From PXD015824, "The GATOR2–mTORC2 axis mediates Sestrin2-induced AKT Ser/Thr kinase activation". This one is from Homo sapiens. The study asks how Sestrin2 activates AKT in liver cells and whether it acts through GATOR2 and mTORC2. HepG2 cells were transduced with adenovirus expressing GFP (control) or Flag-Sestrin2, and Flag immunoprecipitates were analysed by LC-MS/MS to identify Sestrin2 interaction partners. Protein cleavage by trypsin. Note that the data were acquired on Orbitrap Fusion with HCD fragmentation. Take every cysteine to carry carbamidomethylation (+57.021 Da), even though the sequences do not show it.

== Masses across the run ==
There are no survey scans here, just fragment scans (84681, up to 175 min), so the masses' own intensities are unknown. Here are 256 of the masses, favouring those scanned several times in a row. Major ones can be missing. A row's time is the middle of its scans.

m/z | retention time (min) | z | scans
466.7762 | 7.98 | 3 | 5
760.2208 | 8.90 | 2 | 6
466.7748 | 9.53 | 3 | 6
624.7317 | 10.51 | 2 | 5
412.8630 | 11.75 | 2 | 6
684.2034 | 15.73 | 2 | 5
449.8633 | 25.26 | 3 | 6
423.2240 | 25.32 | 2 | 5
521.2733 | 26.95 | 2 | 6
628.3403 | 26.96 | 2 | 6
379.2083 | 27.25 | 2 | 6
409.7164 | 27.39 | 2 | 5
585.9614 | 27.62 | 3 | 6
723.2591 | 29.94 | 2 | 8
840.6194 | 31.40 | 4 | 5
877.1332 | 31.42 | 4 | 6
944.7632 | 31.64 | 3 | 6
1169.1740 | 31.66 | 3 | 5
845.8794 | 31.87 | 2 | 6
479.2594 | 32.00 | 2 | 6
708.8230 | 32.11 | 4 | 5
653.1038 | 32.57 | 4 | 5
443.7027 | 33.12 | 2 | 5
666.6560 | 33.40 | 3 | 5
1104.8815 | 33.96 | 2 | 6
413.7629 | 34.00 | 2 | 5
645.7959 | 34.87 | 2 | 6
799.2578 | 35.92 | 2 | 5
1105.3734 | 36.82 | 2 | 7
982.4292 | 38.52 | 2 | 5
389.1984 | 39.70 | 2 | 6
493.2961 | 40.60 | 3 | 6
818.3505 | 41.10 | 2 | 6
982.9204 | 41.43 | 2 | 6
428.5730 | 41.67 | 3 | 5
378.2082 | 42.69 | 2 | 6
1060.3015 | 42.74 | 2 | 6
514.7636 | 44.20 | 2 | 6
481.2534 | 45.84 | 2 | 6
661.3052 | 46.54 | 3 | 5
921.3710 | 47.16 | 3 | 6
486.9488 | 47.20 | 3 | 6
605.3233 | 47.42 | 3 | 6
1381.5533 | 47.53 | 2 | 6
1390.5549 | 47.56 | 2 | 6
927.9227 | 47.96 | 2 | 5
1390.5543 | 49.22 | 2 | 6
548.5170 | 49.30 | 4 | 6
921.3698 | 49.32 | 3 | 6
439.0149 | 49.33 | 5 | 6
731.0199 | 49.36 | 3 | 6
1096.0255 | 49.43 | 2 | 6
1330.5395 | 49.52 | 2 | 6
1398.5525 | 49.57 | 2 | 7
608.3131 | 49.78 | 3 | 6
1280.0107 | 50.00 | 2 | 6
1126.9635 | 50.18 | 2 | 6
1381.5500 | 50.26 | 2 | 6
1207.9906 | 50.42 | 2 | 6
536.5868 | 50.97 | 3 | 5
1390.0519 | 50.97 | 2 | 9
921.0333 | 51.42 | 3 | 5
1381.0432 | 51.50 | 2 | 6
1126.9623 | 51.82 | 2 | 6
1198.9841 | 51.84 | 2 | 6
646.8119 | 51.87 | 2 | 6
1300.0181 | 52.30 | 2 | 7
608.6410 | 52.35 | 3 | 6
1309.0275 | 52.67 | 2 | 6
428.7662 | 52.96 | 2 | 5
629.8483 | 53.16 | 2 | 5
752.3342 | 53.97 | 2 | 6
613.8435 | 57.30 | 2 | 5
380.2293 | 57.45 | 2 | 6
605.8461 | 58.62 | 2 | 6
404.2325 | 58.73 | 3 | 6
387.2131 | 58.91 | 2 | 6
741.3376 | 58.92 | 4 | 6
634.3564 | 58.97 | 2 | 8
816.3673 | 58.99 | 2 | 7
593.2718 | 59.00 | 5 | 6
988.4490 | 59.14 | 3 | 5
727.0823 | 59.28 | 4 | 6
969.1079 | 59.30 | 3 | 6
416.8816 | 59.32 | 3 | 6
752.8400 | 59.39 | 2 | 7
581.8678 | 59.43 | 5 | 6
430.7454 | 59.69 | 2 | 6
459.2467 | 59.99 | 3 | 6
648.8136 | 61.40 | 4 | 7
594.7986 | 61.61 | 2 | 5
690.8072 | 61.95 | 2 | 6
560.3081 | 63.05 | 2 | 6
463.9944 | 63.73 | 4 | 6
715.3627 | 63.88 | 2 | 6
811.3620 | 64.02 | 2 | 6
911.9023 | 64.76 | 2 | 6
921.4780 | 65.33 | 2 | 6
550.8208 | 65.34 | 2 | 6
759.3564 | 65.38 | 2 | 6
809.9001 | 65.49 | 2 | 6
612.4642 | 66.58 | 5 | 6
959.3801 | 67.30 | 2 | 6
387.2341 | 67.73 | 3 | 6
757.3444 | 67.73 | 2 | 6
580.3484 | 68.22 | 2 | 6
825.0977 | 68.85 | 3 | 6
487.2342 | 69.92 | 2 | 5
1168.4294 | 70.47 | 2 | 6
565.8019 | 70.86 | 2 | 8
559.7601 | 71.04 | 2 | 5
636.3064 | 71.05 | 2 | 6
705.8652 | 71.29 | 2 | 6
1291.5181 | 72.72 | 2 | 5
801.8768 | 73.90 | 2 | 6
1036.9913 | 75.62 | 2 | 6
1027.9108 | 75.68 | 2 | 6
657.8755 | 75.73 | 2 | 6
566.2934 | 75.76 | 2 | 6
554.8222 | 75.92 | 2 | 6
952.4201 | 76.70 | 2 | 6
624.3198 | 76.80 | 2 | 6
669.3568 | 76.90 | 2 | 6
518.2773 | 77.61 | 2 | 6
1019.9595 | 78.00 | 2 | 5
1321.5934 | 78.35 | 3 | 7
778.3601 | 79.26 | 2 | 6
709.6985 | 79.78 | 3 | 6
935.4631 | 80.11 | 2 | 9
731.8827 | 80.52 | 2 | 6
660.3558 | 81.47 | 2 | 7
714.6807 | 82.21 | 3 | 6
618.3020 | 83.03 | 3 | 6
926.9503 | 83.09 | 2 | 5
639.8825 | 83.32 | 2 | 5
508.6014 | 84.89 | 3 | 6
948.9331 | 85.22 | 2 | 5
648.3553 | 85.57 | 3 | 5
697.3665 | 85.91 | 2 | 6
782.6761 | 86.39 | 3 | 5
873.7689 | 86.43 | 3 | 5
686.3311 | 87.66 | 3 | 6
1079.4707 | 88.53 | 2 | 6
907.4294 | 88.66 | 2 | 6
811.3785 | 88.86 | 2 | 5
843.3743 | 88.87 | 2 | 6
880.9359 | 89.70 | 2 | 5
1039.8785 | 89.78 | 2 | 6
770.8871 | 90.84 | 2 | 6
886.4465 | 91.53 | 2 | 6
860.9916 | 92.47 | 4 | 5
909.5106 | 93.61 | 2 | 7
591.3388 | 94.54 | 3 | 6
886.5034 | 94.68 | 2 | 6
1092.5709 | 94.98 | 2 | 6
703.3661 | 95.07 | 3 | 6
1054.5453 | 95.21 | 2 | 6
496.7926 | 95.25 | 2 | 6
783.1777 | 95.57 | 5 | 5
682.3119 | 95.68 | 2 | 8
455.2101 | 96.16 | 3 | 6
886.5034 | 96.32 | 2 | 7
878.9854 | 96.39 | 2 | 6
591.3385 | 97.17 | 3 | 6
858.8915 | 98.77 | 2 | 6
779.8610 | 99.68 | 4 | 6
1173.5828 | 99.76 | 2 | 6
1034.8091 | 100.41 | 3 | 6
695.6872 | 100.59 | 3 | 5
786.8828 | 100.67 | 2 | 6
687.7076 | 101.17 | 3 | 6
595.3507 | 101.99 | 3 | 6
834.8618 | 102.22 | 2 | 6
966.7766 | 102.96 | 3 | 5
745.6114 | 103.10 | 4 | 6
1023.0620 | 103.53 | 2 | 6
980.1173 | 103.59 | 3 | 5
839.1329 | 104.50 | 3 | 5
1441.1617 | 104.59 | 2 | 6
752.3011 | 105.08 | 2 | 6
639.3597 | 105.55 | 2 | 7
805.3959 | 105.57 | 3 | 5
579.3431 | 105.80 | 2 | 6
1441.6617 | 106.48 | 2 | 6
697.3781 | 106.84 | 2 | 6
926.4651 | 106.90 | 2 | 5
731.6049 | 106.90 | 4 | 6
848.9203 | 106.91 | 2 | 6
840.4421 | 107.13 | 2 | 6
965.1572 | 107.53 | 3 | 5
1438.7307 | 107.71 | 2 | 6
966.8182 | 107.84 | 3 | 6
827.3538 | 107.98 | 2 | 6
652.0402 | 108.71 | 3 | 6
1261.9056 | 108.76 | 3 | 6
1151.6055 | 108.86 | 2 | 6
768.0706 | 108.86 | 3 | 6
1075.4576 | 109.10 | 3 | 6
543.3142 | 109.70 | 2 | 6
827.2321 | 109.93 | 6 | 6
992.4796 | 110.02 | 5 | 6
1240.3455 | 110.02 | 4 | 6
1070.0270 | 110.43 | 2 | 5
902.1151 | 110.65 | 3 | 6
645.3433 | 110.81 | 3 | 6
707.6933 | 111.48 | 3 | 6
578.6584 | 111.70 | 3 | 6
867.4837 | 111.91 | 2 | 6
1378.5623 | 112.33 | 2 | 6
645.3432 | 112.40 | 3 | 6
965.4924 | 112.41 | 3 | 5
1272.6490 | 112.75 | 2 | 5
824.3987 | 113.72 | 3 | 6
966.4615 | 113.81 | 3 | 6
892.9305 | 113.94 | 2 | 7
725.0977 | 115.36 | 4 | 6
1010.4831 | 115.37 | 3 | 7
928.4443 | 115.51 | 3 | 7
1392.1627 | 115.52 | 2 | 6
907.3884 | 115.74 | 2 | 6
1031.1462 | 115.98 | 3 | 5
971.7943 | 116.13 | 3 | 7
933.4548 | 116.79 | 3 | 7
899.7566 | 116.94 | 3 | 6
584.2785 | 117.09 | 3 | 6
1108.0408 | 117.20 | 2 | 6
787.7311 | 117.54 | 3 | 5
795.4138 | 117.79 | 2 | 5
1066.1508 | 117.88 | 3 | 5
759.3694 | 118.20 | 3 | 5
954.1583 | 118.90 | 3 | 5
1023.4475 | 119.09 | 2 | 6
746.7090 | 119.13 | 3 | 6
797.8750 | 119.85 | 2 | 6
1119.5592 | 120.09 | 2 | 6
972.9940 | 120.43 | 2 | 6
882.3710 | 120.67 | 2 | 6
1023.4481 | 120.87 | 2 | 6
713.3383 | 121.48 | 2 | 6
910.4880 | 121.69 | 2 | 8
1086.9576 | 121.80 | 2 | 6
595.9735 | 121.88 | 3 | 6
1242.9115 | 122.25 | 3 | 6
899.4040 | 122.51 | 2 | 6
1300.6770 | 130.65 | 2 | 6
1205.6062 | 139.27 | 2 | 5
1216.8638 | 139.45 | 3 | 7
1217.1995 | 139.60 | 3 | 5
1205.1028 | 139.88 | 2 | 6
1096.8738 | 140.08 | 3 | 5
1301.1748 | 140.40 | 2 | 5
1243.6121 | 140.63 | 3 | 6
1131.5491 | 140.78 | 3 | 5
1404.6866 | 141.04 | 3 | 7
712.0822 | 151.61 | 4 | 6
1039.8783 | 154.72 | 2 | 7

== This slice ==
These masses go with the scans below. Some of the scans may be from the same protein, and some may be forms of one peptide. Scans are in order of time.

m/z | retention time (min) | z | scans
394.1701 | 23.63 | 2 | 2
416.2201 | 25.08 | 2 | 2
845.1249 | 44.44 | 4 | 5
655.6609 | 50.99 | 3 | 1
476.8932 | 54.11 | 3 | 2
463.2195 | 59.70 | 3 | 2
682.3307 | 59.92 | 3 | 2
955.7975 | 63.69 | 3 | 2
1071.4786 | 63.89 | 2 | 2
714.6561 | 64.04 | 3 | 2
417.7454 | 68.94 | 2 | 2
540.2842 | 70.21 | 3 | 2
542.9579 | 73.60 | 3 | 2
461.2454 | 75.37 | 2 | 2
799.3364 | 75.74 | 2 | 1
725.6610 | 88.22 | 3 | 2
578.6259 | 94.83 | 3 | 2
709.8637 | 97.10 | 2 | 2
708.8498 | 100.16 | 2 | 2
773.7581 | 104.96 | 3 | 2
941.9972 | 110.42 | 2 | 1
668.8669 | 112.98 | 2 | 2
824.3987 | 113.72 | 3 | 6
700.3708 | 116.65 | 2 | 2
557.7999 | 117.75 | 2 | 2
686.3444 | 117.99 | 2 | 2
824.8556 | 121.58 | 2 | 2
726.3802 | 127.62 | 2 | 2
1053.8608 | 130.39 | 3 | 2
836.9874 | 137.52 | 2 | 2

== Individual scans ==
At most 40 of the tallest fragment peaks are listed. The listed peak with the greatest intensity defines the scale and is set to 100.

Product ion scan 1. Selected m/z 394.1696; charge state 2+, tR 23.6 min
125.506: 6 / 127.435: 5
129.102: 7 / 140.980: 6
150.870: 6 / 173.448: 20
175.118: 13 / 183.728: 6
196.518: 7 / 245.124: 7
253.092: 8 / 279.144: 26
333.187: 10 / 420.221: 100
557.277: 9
Annotation: y1 at 175.12, y3 at 333.19, y4 at 420.22, y5 at 557.28, y5^2 at 279.14, y2-NH3 at 245.12, int. DH at 253.09
Top hit: DDHSASR
Match probability: 99%

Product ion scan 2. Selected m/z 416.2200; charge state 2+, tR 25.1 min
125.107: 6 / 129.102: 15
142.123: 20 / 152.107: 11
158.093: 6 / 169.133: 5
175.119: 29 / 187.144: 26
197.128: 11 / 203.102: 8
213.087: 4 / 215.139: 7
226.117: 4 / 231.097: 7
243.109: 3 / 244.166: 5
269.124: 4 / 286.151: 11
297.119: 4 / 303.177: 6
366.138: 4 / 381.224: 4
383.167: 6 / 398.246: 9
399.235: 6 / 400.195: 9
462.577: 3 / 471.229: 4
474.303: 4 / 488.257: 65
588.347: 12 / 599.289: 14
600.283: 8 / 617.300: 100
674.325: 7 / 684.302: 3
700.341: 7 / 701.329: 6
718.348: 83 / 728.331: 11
Annotation: y1 at 175.12, y2 at 303.18, y4 at 488.26, y5 at 617.30, y6 at 718.35, b2 at 215.14, y1-NH3 at 158.09, y2-NH3 at 286.15, y3-NH3 at 400.20, y4-NH3 at 471.23, y5-H2O at 599.29, y6-H2O at 700.34, b2-H2O at 197.13, a2 at 187.14, int. TE-CO at 203.10, int. TE-H2O at 213.09, int. TE at 231.10, int. NQ at 243.11
Top hit: LTEANQR
Match probability: 98%

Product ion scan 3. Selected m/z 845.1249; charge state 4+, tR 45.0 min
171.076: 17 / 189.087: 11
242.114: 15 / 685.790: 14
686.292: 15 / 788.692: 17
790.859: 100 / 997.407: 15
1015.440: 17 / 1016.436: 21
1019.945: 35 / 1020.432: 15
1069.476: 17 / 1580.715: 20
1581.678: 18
Annotation: y11^2 at 685.79, y13 at 1580.72, y13^2 at 790.86, b2 at 189.09, b10 at 1015.44, b2-H2O at 171.08, b3-H2O at 242.11, b10-H2O at 997.41, y11^2+i at 686.29, b10+i at 1016.44
Top hit: STAN(deam)GPDKNEPEVEAEQPLCSSQSQCKEEK
Match probability: 45%
Next best: STANGPDKN(deam)EPEVEAEQPLCSSQSQCKEEK [10%]

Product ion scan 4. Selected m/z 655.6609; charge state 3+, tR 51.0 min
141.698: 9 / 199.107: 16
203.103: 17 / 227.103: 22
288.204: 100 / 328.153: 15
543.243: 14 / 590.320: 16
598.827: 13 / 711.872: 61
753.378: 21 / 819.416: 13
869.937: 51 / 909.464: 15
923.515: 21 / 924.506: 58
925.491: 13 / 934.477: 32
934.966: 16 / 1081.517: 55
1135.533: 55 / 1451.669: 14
Annotation: y2 at 288.20, y10^2 at 598.83, y12^2 at 711.87, y14^2 at 819.42, y15^2 at 869.94, y16^2 at 934.48, b2 at 227.10, b3 at 328.15, b5 at 543.24, y10-NH3^2 at 590.32, a2 at 199.11
Top hit: PETSQPEPNRPSELDLR
Match probability: 90%

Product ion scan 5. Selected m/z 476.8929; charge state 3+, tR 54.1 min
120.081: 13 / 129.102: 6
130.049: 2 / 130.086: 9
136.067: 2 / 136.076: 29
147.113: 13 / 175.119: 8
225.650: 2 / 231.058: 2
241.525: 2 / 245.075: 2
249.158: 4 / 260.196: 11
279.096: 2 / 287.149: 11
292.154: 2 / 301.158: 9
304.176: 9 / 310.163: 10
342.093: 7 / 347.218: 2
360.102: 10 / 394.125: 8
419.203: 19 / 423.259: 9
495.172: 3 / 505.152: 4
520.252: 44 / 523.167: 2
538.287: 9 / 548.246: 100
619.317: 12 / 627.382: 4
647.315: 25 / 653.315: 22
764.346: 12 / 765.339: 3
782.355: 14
Annotation: y1 at 147.11, y2 at 260.20, y3 at 423.26, y4 at 538.29, y5 at 653.32, y6 at 782.36, b2 at 304.18, b3 at 419.20, b4 at 548.25, b5 at 647.32, y1-H2O at 129.10, y1-NH3 at 130.09, y6-H2O at 764.35, b2-NH3 at 287.15, a4 at 520.25, a5 at 619.32, int. DE at 245.08, int. DY at 279.10, int. EDD-H2O at 342.09, int. EDD at 360.10, int. DDY at 394.13, int. EDDY at 523.17, immonium F at 120.08, immonium Y at 136.08
Top hit: FRDEVEDDYIK
Match probability: 99%

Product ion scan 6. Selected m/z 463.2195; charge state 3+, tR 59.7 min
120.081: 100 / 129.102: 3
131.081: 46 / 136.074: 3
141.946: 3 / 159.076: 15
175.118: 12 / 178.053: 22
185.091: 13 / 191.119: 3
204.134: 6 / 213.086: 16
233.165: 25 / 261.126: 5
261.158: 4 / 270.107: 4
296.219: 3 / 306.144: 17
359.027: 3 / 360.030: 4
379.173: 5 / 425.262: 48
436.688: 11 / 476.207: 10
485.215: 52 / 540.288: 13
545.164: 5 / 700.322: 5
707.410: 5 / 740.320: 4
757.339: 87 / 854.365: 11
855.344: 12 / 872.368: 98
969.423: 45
Annotation: y1 at 175.12, y3 at 425.26, y4 at 540.29, y5 at 700.32, y6 at 757.34, y6^2 at 379.17, y7 at 872.37, y7^2 at 436.69, y8 at 969.42, y8^2 at 485.22, b2 at 159.08, b3 at 306.14, y6-NH3 at 740.32, y7-H2O at 854.37, y7-NH3 at 855.34, y8-H2O^2 at 476.21, a2 at 131.08, int. PD-CO at 185.09, int. PD at 213.09, int. FL-CO at 233.17, int. FL at 261.16, int. PDG at 270.11, int. PDGCD at 545.16, immonium F at 120.08
Top hit: SAFLPDGCDHLR
Match probability: 99%

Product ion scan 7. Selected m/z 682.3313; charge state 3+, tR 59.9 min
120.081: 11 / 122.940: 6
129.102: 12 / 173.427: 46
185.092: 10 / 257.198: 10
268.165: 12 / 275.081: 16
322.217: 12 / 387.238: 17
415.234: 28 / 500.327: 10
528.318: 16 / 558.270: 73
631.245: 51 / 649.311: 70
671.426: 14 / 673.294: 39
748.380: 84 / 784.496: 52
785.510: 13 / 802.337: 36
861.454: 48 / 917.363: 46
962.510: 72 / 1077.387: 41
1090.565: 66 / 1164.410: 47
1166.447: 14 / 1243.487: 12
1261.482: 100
Annotation: y4 at 558.27, y5 at 673.29, y6 at 802.34, y7 at 917.36, y8 at 1077.39, y9 at 1164.41, y10 at 1261.48, y10^2 at 631.25, b2 at 257.20, b2^2 at 129.10, b6 at 671.43, b7 at 784.50, y10-H2O at 1243.49, int. PS at 185.09, int. PGI at 268.17, int. PGIF at 415.23, int. PGIFI at 528.32, immonium F at 120.08
Top hit: KKPGIFIPSCDEDGYYR
Match probability: 99%

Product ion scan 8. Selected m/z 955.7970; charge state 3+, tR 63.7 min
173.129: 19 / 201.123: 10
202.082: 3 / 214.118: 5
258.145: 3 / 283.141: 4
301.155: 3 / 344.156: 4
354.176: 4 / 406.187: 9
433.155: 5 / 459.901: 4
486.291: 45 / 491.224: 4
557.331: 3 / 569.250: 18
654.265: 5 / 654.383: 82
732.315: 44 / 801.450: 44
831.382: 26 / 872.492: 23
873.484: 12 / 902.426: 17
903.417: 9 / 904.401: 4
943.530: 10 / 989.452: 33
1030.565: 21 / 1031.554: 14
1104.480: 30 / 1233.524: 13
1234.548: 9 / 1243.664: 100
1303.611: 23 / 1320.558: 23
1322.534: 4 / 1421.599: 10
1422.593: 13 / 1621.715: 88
Annotation: nothing assigned
Top hit: unassigned

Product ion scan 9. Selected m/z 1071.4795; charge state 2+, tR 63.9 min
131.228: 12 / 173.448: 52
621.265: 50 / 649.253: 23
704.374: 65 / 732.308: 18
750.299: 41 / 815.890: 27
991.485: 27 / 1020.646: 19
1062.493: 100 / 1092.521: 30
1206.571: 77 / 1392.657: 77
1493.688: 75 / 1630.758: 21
Annotation: y6 at 704.37, y9 at 991.49, y10 at 1092.52, y11 at 1206.57, y12 at 1392.66, y13 at 1493.69, y14 at 1630.76, y14^2 at 815.89, b6 at 649.25, b7 at 750.30, b7-H2O at 732.31, a6 at 621.27, prec-H2O^2 at 1062.49
Top hit: SSSSYHTWNTGTEGPFVER
Match probability: 90%

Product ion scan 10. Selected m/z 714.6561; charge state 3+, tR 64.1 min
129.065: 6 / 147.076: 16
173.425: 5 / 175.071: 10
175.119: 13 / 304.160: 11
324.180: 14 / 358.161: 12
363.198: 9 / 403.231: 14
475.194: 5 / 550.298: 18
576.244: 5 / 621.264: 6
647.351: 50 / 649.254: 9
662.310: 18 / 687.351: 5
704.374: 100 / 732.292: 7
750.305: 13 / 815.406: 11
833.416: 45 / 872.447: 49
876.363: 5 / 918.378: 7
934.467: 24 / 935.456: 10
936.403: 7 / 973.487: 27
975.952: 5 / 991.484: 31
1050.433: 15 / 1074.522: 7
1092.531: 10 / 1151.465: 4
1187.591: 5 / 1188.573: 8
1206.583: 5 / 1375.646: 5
The same neutral mass as scan 9, at another charge and at about the same time. The peaks in common include scan 9's b6, b7, y6, y9, y10 and y11.
Annotation: y1 at 175.12, y2 at 304.16, y3 at 403.23, y4 at 550.30, y5 at 647.35, y5^2 at 324.18, y6 at 704.37, y7 at 833.42, y8 at 934.47, y9 at 991.48, y10 at 1092.53, y11 at 1206.58, b2 at 175.07, b6 at 649.25, b7 at 750.31, b9 at 1050.43, b10 at 1151.47, b10^2 at 576.24, y6-NH3 at 687.35, y7-H2O at 815.41, y9-H2O at 973.49, y10-H2O at 1074.52, y11-H2O at 1188.57, y12-NH3 at 1375.65, b7-H2O at 732.29, b8-H2O at 918.38, a2 at 147.08, a6 at 621.26, int. SSYH at 475.19
Top hit: SSSSYHTWNTGTEGPFVER
Match probability: 99%
Another precursor seems to contribute: IEDVTPIPSDSTR (2+), giving b3 at 358.16, y3 at 363.20, y6 at 662.31, y8 at 872.45, y11 at 1187.59

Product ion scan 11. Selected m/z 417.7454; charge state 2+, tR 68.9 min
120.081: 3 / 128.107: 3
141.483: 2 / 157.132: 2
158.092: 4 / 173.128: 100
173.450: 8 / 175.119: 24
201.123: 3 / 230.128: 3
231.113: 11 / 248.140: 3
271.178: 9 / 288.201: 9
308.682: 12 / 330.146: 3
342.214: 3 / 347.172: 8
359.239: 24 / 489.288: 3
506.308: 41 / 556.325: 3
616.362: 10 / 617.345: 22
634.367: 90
Annotation: y1 at 175.12, y2 at 288.20, y3 at 359.24, y4 at 506.31, y5 at 634.37, b2 at 201.12, y1-NH3 at 158.09, y2-NH3 at 271.18, y3-NH3 at 342.21, y5-NH3 at 617.35, a2 at 173.13, int. QFA at 347.17, immonium F at 120.08
Top hit: SIQFALR
Match probability: 99%

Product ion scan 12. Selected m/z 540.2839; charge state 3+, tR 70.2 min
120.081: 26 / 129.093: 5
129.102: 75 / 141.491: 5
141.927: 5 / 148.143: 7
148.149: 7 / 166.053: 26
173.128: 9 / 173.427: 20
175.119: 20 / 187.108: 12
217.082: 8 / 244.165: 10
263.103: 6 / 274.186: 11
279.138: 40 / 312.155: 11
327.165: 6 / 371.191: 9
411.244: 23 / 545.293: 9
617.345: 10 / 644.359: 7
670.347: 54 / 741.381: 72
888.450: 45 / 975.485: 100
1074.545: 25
Annotation: y1 at 175.12, y2 at 274.19, y3 at 411.24, y5 at 670.35, y6 at 741.38, y6^2 at 371.19, y7 at 888.45, y8 at 975.49, y9 at 1074.55, b5 at 545.29, b6 at 644.36, b3-H2O at 327.17, int. VS at 187.11, int. ES at 217.08, immonium F at 120.08
Top hit: SKESLVSFAMQHVR
Match probability: 98%

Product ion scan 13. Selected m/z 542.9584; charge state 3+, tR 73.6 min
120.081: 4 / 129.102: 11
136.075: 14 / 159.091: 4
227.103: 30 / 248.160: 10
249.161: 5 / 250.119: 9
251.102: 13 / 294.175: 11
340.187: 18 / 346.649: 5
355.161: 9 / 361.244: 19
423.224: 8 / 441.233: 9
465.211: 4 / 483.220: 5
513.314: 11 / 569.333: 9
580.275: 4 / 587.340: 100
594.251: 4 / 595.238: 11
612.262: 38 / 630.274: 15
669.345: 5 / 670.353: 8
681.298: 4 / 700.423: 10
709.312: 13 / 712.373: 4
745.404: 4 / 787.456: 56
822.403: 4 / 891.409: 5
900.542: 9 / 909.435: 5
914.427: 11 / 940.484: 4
Annotation: y2 at 248.16, y3 at 361.24, y5 at 587.34, y5^2 at 294.18, y6 at 700.42, y7 at 787.46, y8 at 900.54, b5 at 630.27, y1-H2O at 129.10, y5-H2O at 569.33, b4-H2O at 483.22, b5-H2O at 612.26, b6-H2O at 709.31, b6-H2O^2 at 355.16, b7-H2O at 822.40, b8-H2O at 909.44, int. EP at 227.10, int. EPL at 340.19, int. PELT at 441.23
Top hit: EEKNEPLSLPELTK
Match probability: 99%

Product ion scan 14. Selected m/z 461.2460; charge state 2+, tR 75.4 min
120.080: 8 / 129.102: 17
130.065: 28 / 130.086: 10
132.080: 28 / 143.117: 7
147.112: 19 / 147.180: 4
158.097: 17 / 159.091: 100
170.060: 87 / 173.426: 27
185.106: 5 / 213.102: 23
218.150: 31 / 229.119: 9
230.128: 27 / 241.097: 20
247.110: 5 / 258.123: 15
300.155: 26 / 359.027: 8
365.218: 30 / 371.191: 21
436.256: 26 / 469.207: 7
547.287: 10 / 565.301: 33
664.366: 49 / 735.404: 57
Annotation: y1 at 147.11, y2 at 218.15, y3 at 365.22, y4 at 436.26, y5 at 565.30, y6 at 664.37, y7 at 735.40, b2 at 258.12, y1-H2O at 129.10, y1-NH3 at 130.09, y5-H2O at 547.29, a2 at 230.13, int. VE at 229.12, int. AVE at 300.16, int. AVEA at 371.19, immonium F at 120.08, immonium W at 159.09
Top hit: WAVEAFAK
Match probability: 99%

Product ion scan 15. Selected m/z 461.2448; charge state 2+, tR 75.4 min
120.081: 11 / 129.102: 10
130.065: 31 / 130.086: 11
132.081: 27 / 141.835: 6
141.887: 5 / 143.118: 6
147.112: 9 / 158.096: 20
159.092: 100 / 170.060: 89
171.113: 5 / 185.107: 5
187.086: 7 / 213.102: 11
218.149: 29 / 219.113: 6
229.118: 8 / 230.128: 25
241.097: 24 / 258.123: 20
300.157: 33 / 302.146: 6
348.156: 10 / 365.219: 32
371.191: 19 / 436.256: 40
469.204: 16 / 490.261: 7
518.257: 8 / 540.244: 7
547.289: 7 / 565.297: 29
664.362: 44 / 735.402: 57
Same precursor as scan 14 and at about the same time. Shared peaks include scan 14's b2, y1, y2, y3, y4, y5, y6 and y7.
Annotation: y1 at 147.11, y2 at 218.15, y3 at 365.22, y4 at 436.26, y5 at 565.30, y6 at 664.36, y7 at 735.40, b2 at 258.12, y1-H2O at 129.10, y1-NH3 at 130.09, y5-H2O at 547.29, a2 at 230.13, int. AV-CO at 143.12, int. AV at 171.11, int. AF at 219.11, int. VE at 229.12, int. AVE at 300.16, int. EAF at 348.16, int. AVEA at 371.19, immonium F at 120.08, immonium W at 159.09
Top hit: WAVEAFAK
Match probability: 99%

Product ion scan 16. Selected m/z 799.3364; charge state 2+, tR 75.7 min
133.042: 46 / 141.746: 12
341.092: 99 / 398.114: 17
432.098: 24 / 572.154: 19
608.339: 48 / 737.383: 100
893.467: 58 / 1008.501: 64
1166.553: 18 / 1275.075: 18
Annotation: y5 at 608.34, y6 at 737.38, y8 at 893.47, y9 at 1008.50, y11 at 1166.55, b3 at 432.10, b5-H2O at 572.15, immonium C(cam) at 133.04
Top hit: (pyro)-QCCGTDGVEANYIK
Match probability: 90%

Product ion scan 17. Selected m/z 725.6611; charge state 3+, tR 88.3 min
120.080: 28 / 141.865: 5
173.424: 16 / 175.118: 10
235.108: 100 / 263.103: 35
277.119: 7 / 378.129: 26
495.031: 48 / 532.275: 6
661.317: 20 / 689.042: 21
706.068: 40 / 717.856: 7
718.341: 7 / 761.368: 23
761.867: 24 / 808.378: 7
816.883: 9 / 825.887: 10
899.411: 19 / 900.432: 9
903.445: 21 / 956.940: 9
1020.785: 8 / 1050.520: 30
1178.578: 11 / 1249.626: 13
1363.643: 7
Annotation: y1 at 175.12, y4 at 532.28, y5 at 661.32, y7 at 903.45, y8 at 1050.52, y9 at 1178.58, y10 at 1249.63, y11 at 1363.64, y12^2 at 717.86, y13^2 at 761.37, y14^2 at 825.89, y15^2 at 899.41, y16^2 at 956.94, b2 at 263.10, b3 at 378.13, y14-H2O^2 at 816.88, a2 at 235.11, int. FE at 277.12, immonium F at 120.08, y13^2+i at 761.87
Top hit: DFDFESANAQFNKEEIDR
Match probability: 99%

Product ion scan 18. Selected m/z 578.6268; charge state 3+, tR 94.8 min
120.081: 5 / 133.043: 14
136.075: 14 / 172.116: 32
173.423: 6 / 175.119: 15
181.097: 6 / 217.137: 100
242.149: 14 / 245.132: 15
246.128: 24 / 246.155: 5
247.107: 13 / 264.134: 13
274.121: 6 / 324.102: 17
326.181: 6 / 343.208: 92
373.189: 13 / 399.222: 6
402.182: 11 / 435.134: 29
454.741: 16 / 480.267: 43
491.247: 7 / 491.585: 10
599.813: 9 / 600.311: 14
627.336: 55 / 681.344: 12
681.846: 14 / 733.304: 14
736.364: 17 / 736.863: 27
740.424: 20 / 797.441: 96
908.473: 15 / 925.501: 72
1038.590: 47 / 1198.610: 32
Annotation: y1 at 175.12, y2 at 246.16, y3 at 343.21, y4 at 480.27, y5 at 627.34, y6 at 740.42, y7 at 797.44, y7^2 at 399.22, y8 at 925.50, y9 at 1038.59, y10 at 1198.61, y10^2 at 599.81, y11^2 at 681.34, b2 at 245.13, b3 at 373.19, y3-NH3 at 326.18, y8-NH3 at 908.47, y8-NH3^2 at 454.74, y12-NH3^2 at 736.86, a2 at 217.14, int. LQ at 242.15, int. CL-CO at 246.13, int. CL at 274.12, int. YC at 324.10, int. CLQ at 402.18, immonium F at 120.08, immonium C(cam) at 133.04, immonium Y at 136.08, y10^2+i at 600.31, y11^2+i at 681.85
Top hit: MLQYCLQGLFHPAR
Match probability: 99%

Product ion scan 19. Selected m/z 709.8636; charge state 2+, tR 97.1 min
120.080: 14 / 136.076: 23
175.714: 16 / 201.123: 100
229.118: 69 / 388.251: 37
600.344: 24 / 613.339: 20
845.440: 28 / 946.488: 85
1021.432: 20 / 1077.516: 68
Annotation: y3 at 388.25, y7 at 845.44, y8 at 946.49, y9 at 1077.52, b2 at 229.12, a2 at 201.12
Top hit: DLIMTNDDILQK
Match probability: 90%

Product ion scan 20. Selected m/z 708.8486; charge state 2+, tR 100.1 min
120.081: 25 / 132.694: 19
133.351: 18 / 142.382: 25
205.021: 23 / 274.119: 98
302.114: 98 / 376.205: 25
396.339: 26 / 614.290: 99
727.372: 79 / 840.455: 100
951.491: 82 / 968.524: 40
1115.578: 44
Annotation: y5 at 614.29, y6 at 727.37, y7 at 840.46, y8 at 968.52, y9 at 1115.58, b2 at 302.11, y8-NH3 at 951.49, a2 at 274.12, immonium F at 120.08
Top hit: DWFQLLHENSK
Match probability: 99%

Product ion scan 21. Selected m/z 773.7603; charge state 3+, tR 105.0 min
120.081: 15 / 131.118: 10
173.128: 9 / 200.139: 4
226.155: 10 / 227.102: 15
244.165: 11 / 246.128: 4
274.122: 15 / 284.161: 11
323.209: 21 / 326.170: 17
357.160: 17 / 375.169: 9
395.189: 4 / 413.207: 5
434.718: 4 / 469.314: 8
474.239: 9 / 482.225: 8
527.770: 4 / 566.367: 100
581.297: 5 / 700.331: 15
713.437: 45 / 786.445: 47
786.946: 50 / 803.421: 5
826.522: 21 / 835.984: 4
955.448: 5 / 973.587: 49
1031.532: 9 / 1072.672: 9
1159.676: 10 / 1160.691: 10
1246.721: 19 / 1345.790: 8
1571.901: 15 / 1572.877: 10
Annotation: nothing assigned
Top hit: unknown

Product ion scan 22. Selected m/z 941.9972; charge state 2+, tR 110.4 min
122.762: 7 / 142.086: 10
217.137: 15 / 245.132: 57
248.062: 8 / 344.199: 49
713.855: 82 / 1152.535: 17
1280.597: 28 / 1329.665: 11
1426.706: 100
Annotation: y13 at 1426.71, y13^2 at 713.86, b2 at 245.13, b3 at 344.20, a2 at 217.14
Top hit: MLVIPPGLSEEEEALQK
Match probability: 90%

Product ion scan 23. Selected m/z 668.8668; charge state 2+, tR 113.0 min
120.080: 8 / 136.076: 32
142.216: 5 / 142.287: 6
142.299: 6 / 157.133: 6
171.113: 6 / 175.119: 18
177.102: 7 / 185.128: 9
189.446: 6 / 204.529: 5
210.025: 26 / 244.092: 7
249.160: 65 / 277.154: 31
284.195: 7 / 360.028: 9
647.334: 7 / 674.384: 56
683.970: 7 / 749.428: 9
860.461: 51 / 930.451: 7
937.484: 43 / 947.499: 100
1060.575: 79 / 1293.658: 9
Annotation: y1 at 175.12, y6 at 674.38, y7 at 860.46, y8 at 947.50, y9 at 1060.58, b2 at 277.15, a2 at 249.16, immonium Y at 136.08
Top hit: LYLSWGTVLER
Match probability: 99%

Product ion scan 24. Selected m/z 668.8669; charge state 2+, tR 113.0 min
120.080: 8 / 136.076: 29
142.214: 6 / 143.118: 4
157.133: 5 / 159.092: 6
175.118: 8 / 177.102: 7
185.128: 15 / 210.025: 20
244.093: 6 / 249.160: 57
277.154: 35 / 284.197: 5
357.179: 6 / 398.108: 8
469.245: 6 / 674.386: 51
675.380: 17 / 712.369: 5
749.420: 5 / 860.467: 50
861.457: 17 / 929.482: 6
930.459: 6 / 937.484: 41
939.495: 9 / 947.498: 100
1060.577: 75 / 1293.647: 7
Same precursor as scan 23 and at about the same time. Shared peaks include that scan's b2, y1, y6, y7, y8 and y9.
Annotation: y1 at 175.12, y6 at 674.39, y7 at 860.47, y8 at 947.50, y9 at 1060.58, b2 at 277.15, y8-H2O at 929.48, y8-NH3 at 930.46, a2 at 249.16, immonium Y at 136.08, immonium W at 159.09
Top hit: LYLSWGTVLER
Match probability: 99%

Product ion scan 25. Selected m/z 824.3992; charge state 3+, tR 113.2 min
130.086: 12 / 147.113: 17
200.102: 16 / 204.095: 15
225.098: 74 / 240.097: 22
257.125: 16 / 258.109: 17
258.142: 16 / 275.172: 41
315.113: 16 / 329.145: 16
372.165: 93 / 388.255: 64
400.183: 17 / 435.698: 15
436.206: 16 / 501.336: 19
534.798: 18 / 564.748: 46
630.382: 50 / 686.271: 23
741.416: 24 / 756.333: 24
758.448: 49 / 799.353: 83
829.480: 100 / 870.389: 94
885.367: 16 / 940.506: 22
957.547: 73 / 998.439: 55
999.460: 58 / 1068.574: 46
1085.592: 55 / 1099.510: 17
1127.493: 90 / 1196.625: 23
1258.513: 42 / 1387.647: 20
Annotation: y1 at 147.11, y2 at 275.17, y3 at 388.26, y4 at 501.34, y5 at 630.38, y6 at 758.45, y7 at 829.48, y8 at 957.55, y9 at 1085.59, b2 at 225.10, b3 at 372.17, b6 at 686.27, b7 at 799.35, b7^2 at 400.18, b8 at 870.39, b8^2 at 435.70, b9 at 998.44, b10 at 1127.49, b11 at 1258.51, y1-NH3 at 130.09, y2-NH3 at 258.14, y6-NH3 at 741.42, y8-NH3 at 940.51, y9-NH3 at 1068.57, y10-NH3 at 1196.63, int. AQ at 200.10, int. QE-H2O at 240.10, int. QQ at 257.13, int. QE at 258.11, int. PGC at 315.11, int. AQE at 329.15
Top hit: SHFPGCLAQEMQQQAQELLQK
Match probability: 99%

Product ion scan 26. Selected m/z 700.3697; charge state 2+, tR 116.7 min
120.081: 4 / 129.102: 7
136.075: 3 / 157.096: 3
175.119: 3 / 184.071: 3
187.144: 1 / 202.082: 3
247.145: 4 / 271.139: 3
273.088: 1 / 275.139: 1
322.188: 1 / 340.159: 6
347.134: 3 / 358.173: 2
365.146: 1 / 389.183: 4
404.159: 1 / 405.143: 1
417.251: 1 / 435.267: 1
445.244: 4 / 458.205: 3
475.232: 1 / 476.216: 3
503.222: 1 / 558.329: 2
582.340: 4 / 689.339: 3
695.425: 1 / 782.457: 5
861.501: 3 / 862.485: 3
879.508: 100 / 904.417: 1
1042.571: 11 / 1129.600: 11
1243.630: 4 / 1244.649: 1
Annotation: y1 at 175.12, y2 at 322.19, y3 at 435.27, y4 at 582.34, y5 at 695.43, y6 at 782.46, y7 at 879.51, y8 at 1042.57, y9 at 1129.60, y10 at 1243.63, b2 at 157.10, b3 at 271.14, b4 at 358.17, y7-H2O at 861.50, y7-NH3 at 862.49, b4-H2O at 340.16, b5-H2O at 503.22, a2 at 129.10, int. NS-H2O at 184.07, int. NS at 202.08, int. NSY-H2O at 347.13, int. NSY at 365.15, int. PSLF at 445.24, int. PSLFI at 558.33, immonium F at 120.08, immonium Y at 136.08
Top hit: GVNSYPSLFIFR
Match probability: 99%

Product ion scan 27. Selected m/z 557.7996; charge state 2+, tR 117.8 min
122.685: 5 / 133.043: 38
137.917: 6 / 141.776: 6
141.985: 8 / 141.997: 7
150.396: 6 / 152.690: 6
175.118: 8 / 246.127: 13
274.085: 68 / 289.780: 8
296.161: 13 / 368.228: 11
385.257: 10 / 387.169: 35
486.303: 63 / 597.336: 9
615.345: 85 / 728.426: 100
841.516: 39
Annotation: y1 at 175.12, y3 at 385.26, y4 at 486.30, y5 at 615.35, y6 at 728.43, y7 at 841.52, b2 at 274.09, b3 at 387.17, y3-NH3 at 368.23, y5-H2O at 597.34, immonium C(cam) at 133.04
Top hit: (ac)-ACLLETPIR
Match probability: 99%

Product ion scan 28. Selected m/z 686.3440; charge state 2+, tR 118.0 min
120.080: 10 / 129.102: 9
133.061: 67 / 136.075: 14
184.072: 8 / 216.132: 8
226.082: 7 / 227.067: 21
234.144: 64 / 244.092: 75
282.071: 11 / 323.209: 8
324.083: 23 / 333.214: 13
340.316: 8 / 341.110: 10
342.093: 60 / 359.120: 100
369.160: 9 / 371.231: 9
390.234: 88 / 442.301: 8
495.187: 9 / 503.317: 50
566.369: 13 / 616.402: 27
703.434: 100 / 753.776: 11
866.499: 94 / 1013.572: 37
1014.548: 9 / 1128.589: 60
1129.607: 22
Annotation: y2 at 234.14, y3 at 333.21, y4 at 390.23, y5 at 503.32, y6 at 616.40, y7 at 703.43, y8 at 866.50, y9 at 1013.57, y10 at 1128.59, b2 at 244.09, b3 at 359.12, y1-H2O at 129.10, y2-H2O at 216.13, b2-H2O at 226.08, b2-NH3 at 227.07, b3-H2O at 341.11, b3-NH3 at 342.09, int. SLLG at 371.23, immonium F at 120.08, immonium Y at 136.08
Top hit: DQDFYSLLGVSK
Match probability: 99%

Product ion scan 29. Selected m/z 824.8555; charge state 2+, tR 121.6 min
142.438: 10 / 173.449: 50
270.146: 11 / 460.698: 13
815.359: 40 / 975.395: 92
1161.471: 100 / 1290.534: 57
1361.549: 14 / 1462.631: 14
Annotation: y5 at 815.36, y6 at 975.40, y7 at 1161.47, y8 at 1290.53, y9 at 1361.55, y10 at 1462.63, b3-H2O at 270.15
Top hit: VSTAEWCFCFWR
Match probability: 99%

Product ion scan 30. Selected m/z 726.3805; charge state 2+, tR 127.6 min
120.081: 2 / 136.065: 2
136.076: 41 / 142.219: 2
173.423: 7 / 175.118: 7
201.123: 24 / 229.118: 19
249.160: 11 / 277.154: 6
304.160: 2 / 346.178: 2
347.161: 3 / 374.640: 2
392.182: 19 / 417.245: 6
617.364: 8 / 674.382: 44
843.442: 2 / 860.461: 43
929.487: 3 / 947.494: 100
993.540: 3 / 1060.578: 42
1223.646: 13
Against scan 24, the neutral mass is about 115.03 Da heavier. Recurring here: scan 24's y1, y6, y7, y8 and y9. Shifted by that mass: scan 24's b2 to 392.18 (b3 here).
Annotation: y1 at 175.12, y2 at 304.16, y3 at 417.25, y5 at 617.36, y6 at 674.38, y7 at 860.46, y8 at 947.49, y9 at 1060.58, y10 at 1223.65, b2 at 229.12, b3 at 392.18, y7-NH3 at 843.44, y8-H2O at 929.49, a2 at 201.12, int. LY-CO at 249.16, int. LY at 277.15, immonium Y at 136.08
Top hit: DLYLSWGTVLER
Match probability: 99%

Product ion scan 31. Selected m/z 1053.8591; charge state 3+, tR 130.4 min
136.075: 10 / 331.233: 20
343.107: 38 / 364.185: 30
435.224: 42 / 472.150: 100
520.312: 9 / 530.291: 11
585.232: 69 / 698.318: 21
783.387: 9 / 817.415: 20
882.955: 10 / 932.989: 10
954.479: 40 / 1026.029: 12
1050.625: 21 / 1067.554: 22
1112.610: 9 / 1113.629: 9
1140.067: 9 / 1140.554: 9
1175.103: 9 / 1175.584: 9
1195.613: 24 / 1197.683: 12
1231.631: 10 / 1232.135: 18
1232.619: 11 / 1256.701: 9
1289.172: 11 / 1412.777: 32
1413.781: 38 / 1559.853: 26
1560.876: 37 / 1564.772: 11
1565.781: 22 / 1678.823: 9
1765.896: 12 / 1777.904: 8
Annotation: y7 at 817.42, y8 at 954.48, y9 at 1067.55, y10 at 1195.61, y16^2 at 882.96, y21^2 at 1175.10, y22^2 at 1231.63, b3 at 343.11, b4 at 472.15, b5 at 585.23, b6 at 698.32, y22^2+i at 1232.14
Top hit: CAQ(-nh3)ELLLANNWVGAQEALQLHESLQGQR
Match probability: 40%

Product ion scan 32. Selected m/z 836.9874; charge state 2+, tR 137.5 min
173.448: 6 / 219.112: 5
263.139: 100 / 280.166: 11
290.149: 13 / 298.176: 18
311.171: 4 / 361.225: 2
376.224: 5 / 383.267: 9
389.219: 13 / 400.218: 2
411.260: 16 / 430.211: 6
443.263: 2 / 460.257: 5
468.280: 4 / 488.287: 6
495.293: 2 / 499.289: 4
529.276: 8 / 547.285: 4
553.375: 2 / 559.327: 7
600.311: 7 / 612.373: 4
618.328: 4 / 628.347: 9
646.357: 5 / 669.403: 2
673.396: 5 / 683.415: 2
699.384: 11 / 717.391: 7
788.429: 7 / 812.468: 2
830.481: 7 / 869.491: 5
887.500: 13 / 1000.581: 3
Annotation: y2 at 263.14, y3 at 376.22, y6 at 673.40, b2 at 219.11, b3 at 290.15, b4 at 389.22, b5 at 488.29, b6 at 559.33, b7 at 646.36, b8 at 717.39, b9 at 830.48, b10 at 887.50, b11 at 1000.58, b7-H2O at 628.35, b8-H2O at 699.38, b9-H2O at 812.47, b10-H2O at 869.49, a4 at 361.23, int. IPS-H2O at 280.17, int. IPS at 298.18, int. IPSL at 411.26
Top hit: AFAVVASALGIPSLLPF
Match probability: 99%

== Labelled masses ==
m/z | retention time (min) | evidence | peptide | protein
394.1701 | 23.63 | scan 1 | DDHSASR | PPHLN1
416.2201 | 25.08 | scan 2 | LTEANQR | GEMIN5
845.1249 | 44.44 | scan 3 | STAN(deam)GPDKNEPEVEAEQPLCSSQSQCKEEK (only a guess) | GEMIN5, if the peptide is right
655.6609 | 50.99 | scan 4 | PETSQPEPNRPSELDLR | GEMIN5
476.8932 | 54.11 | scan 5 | FRDEVEDDYIK | SPOCK2
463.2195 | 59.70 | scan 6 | SAFLPDGCDHLR | GEMIN5
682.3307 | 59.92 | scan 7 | KKPGIFIPSCDEDGYYR | SPOCK2
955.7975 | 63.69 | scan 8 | unlabelled | -
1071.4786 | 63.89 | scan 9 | SSSSYHTWNTGTEGPFVER | GEMIN5
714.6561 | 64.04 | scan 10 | SSSSYHTWNTGTEGPFVER | GEMIN5
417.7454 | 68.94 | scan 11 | SIQFALR | PPHLN1 (or a close relative)
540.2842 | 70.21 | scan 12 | SKESLVSFAMQHVR | DNAJC10
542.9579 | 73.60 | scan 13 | EEKNEPLSLPELTK | GEMIN5
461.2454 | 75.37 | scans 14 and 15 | WAVEAFAK | GEMIN5
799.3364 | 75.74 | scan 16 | (pyro)-QCCGTDGVEANYIK | SF3B1
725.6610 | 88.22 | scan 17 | DFDFESANAQFNKEEIDR | LSM14A
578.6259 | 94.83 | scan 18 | MLQYCLQGLFHPAR | SF3B1
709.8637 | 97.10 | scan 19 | DLIMTNDDILQK | ARMC8
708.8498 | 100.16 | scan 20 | DWFQLLHENSK | SPOCK2
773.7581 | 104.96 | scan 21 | unlabelled | -
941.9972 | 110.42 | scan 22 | MLVIPPGLSEEEEALQK | NELFE
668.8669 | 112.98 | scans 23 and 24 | LYLSWGTVLER | GEMIN5
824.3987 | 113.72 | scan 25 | SHFPGCLAQEMQQQAQELLQK | GEMIN5
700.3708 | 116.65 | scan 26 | GVNSYPSLFIFR | DNAJC10
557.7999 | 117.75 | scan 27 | (ac)-ACLLETPIR | ARMC8
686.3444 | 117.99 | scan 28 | DQDFYSLLGVSK | DNAJC10
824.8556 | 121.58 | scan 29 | VSTAEWCFCFWR | SPOCK2
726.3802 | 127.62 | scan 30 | DLYLSWGTVLER | GEMIN5
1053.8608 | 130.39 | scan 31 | CAQ(-nh3)ELLLANNWVGAQEALQLHESLQGQR (only a guess) | GEMIN5, if the peptide is right
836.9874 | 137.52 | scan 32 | AFAVVASALGIPSLLPF | SF3B1

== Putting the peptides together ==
- Scans 1 and 11: 2 peptides of Periphilin-1 (PPHLN1, Q8NEY8). These scans cover residues 89-95 and 329-335 of its 458 residues. 1 of the peptides could also come from a close relative.
- Scans 2, 4, 6, 9, 10, 13, 14, 15, 23, 24, 25 and 30: 9 peptides of Gem-associated protein 5 (GEMIN5, Q8TEQ6). These scans cover residues 963-970, 1024-1035, 1141-1159, 1248-1259, 1328-1344, 1423-1436, 1438-1444 and 1472-1492 of its 1508 residues. Scans 3 and 31 may belong here too.
- Scans 5, 7, 20 and 29: 4 peptides of Testican-2 (SPOCK2, Q92563). These scans cover residues 61-71, 213-223, 297-308 and 328-344 of its 424 residues.
- Scans 12, 26 and 28: 3 peptides of DnaJ homolog subfamily C member 10 (DNAJC10, Q8IXB1). These scans cover residues 33-44, 197-208 and 221-234 of its 793 residues.
- Scans 16, 18 and 32: 3 peptides of Splicing factor 3B subunit 1 (SF3B1, O75533). These scans cover residues 631-647, 794-807 and 1246-1259 of its 1304 residues.
- Scans 19 and 27: 2 peptides of Armadillo repeat-containing protein 8 (ARMC8, Q8IUR7). These scans cover residues 2-10 and 591-602 of its 673 residues.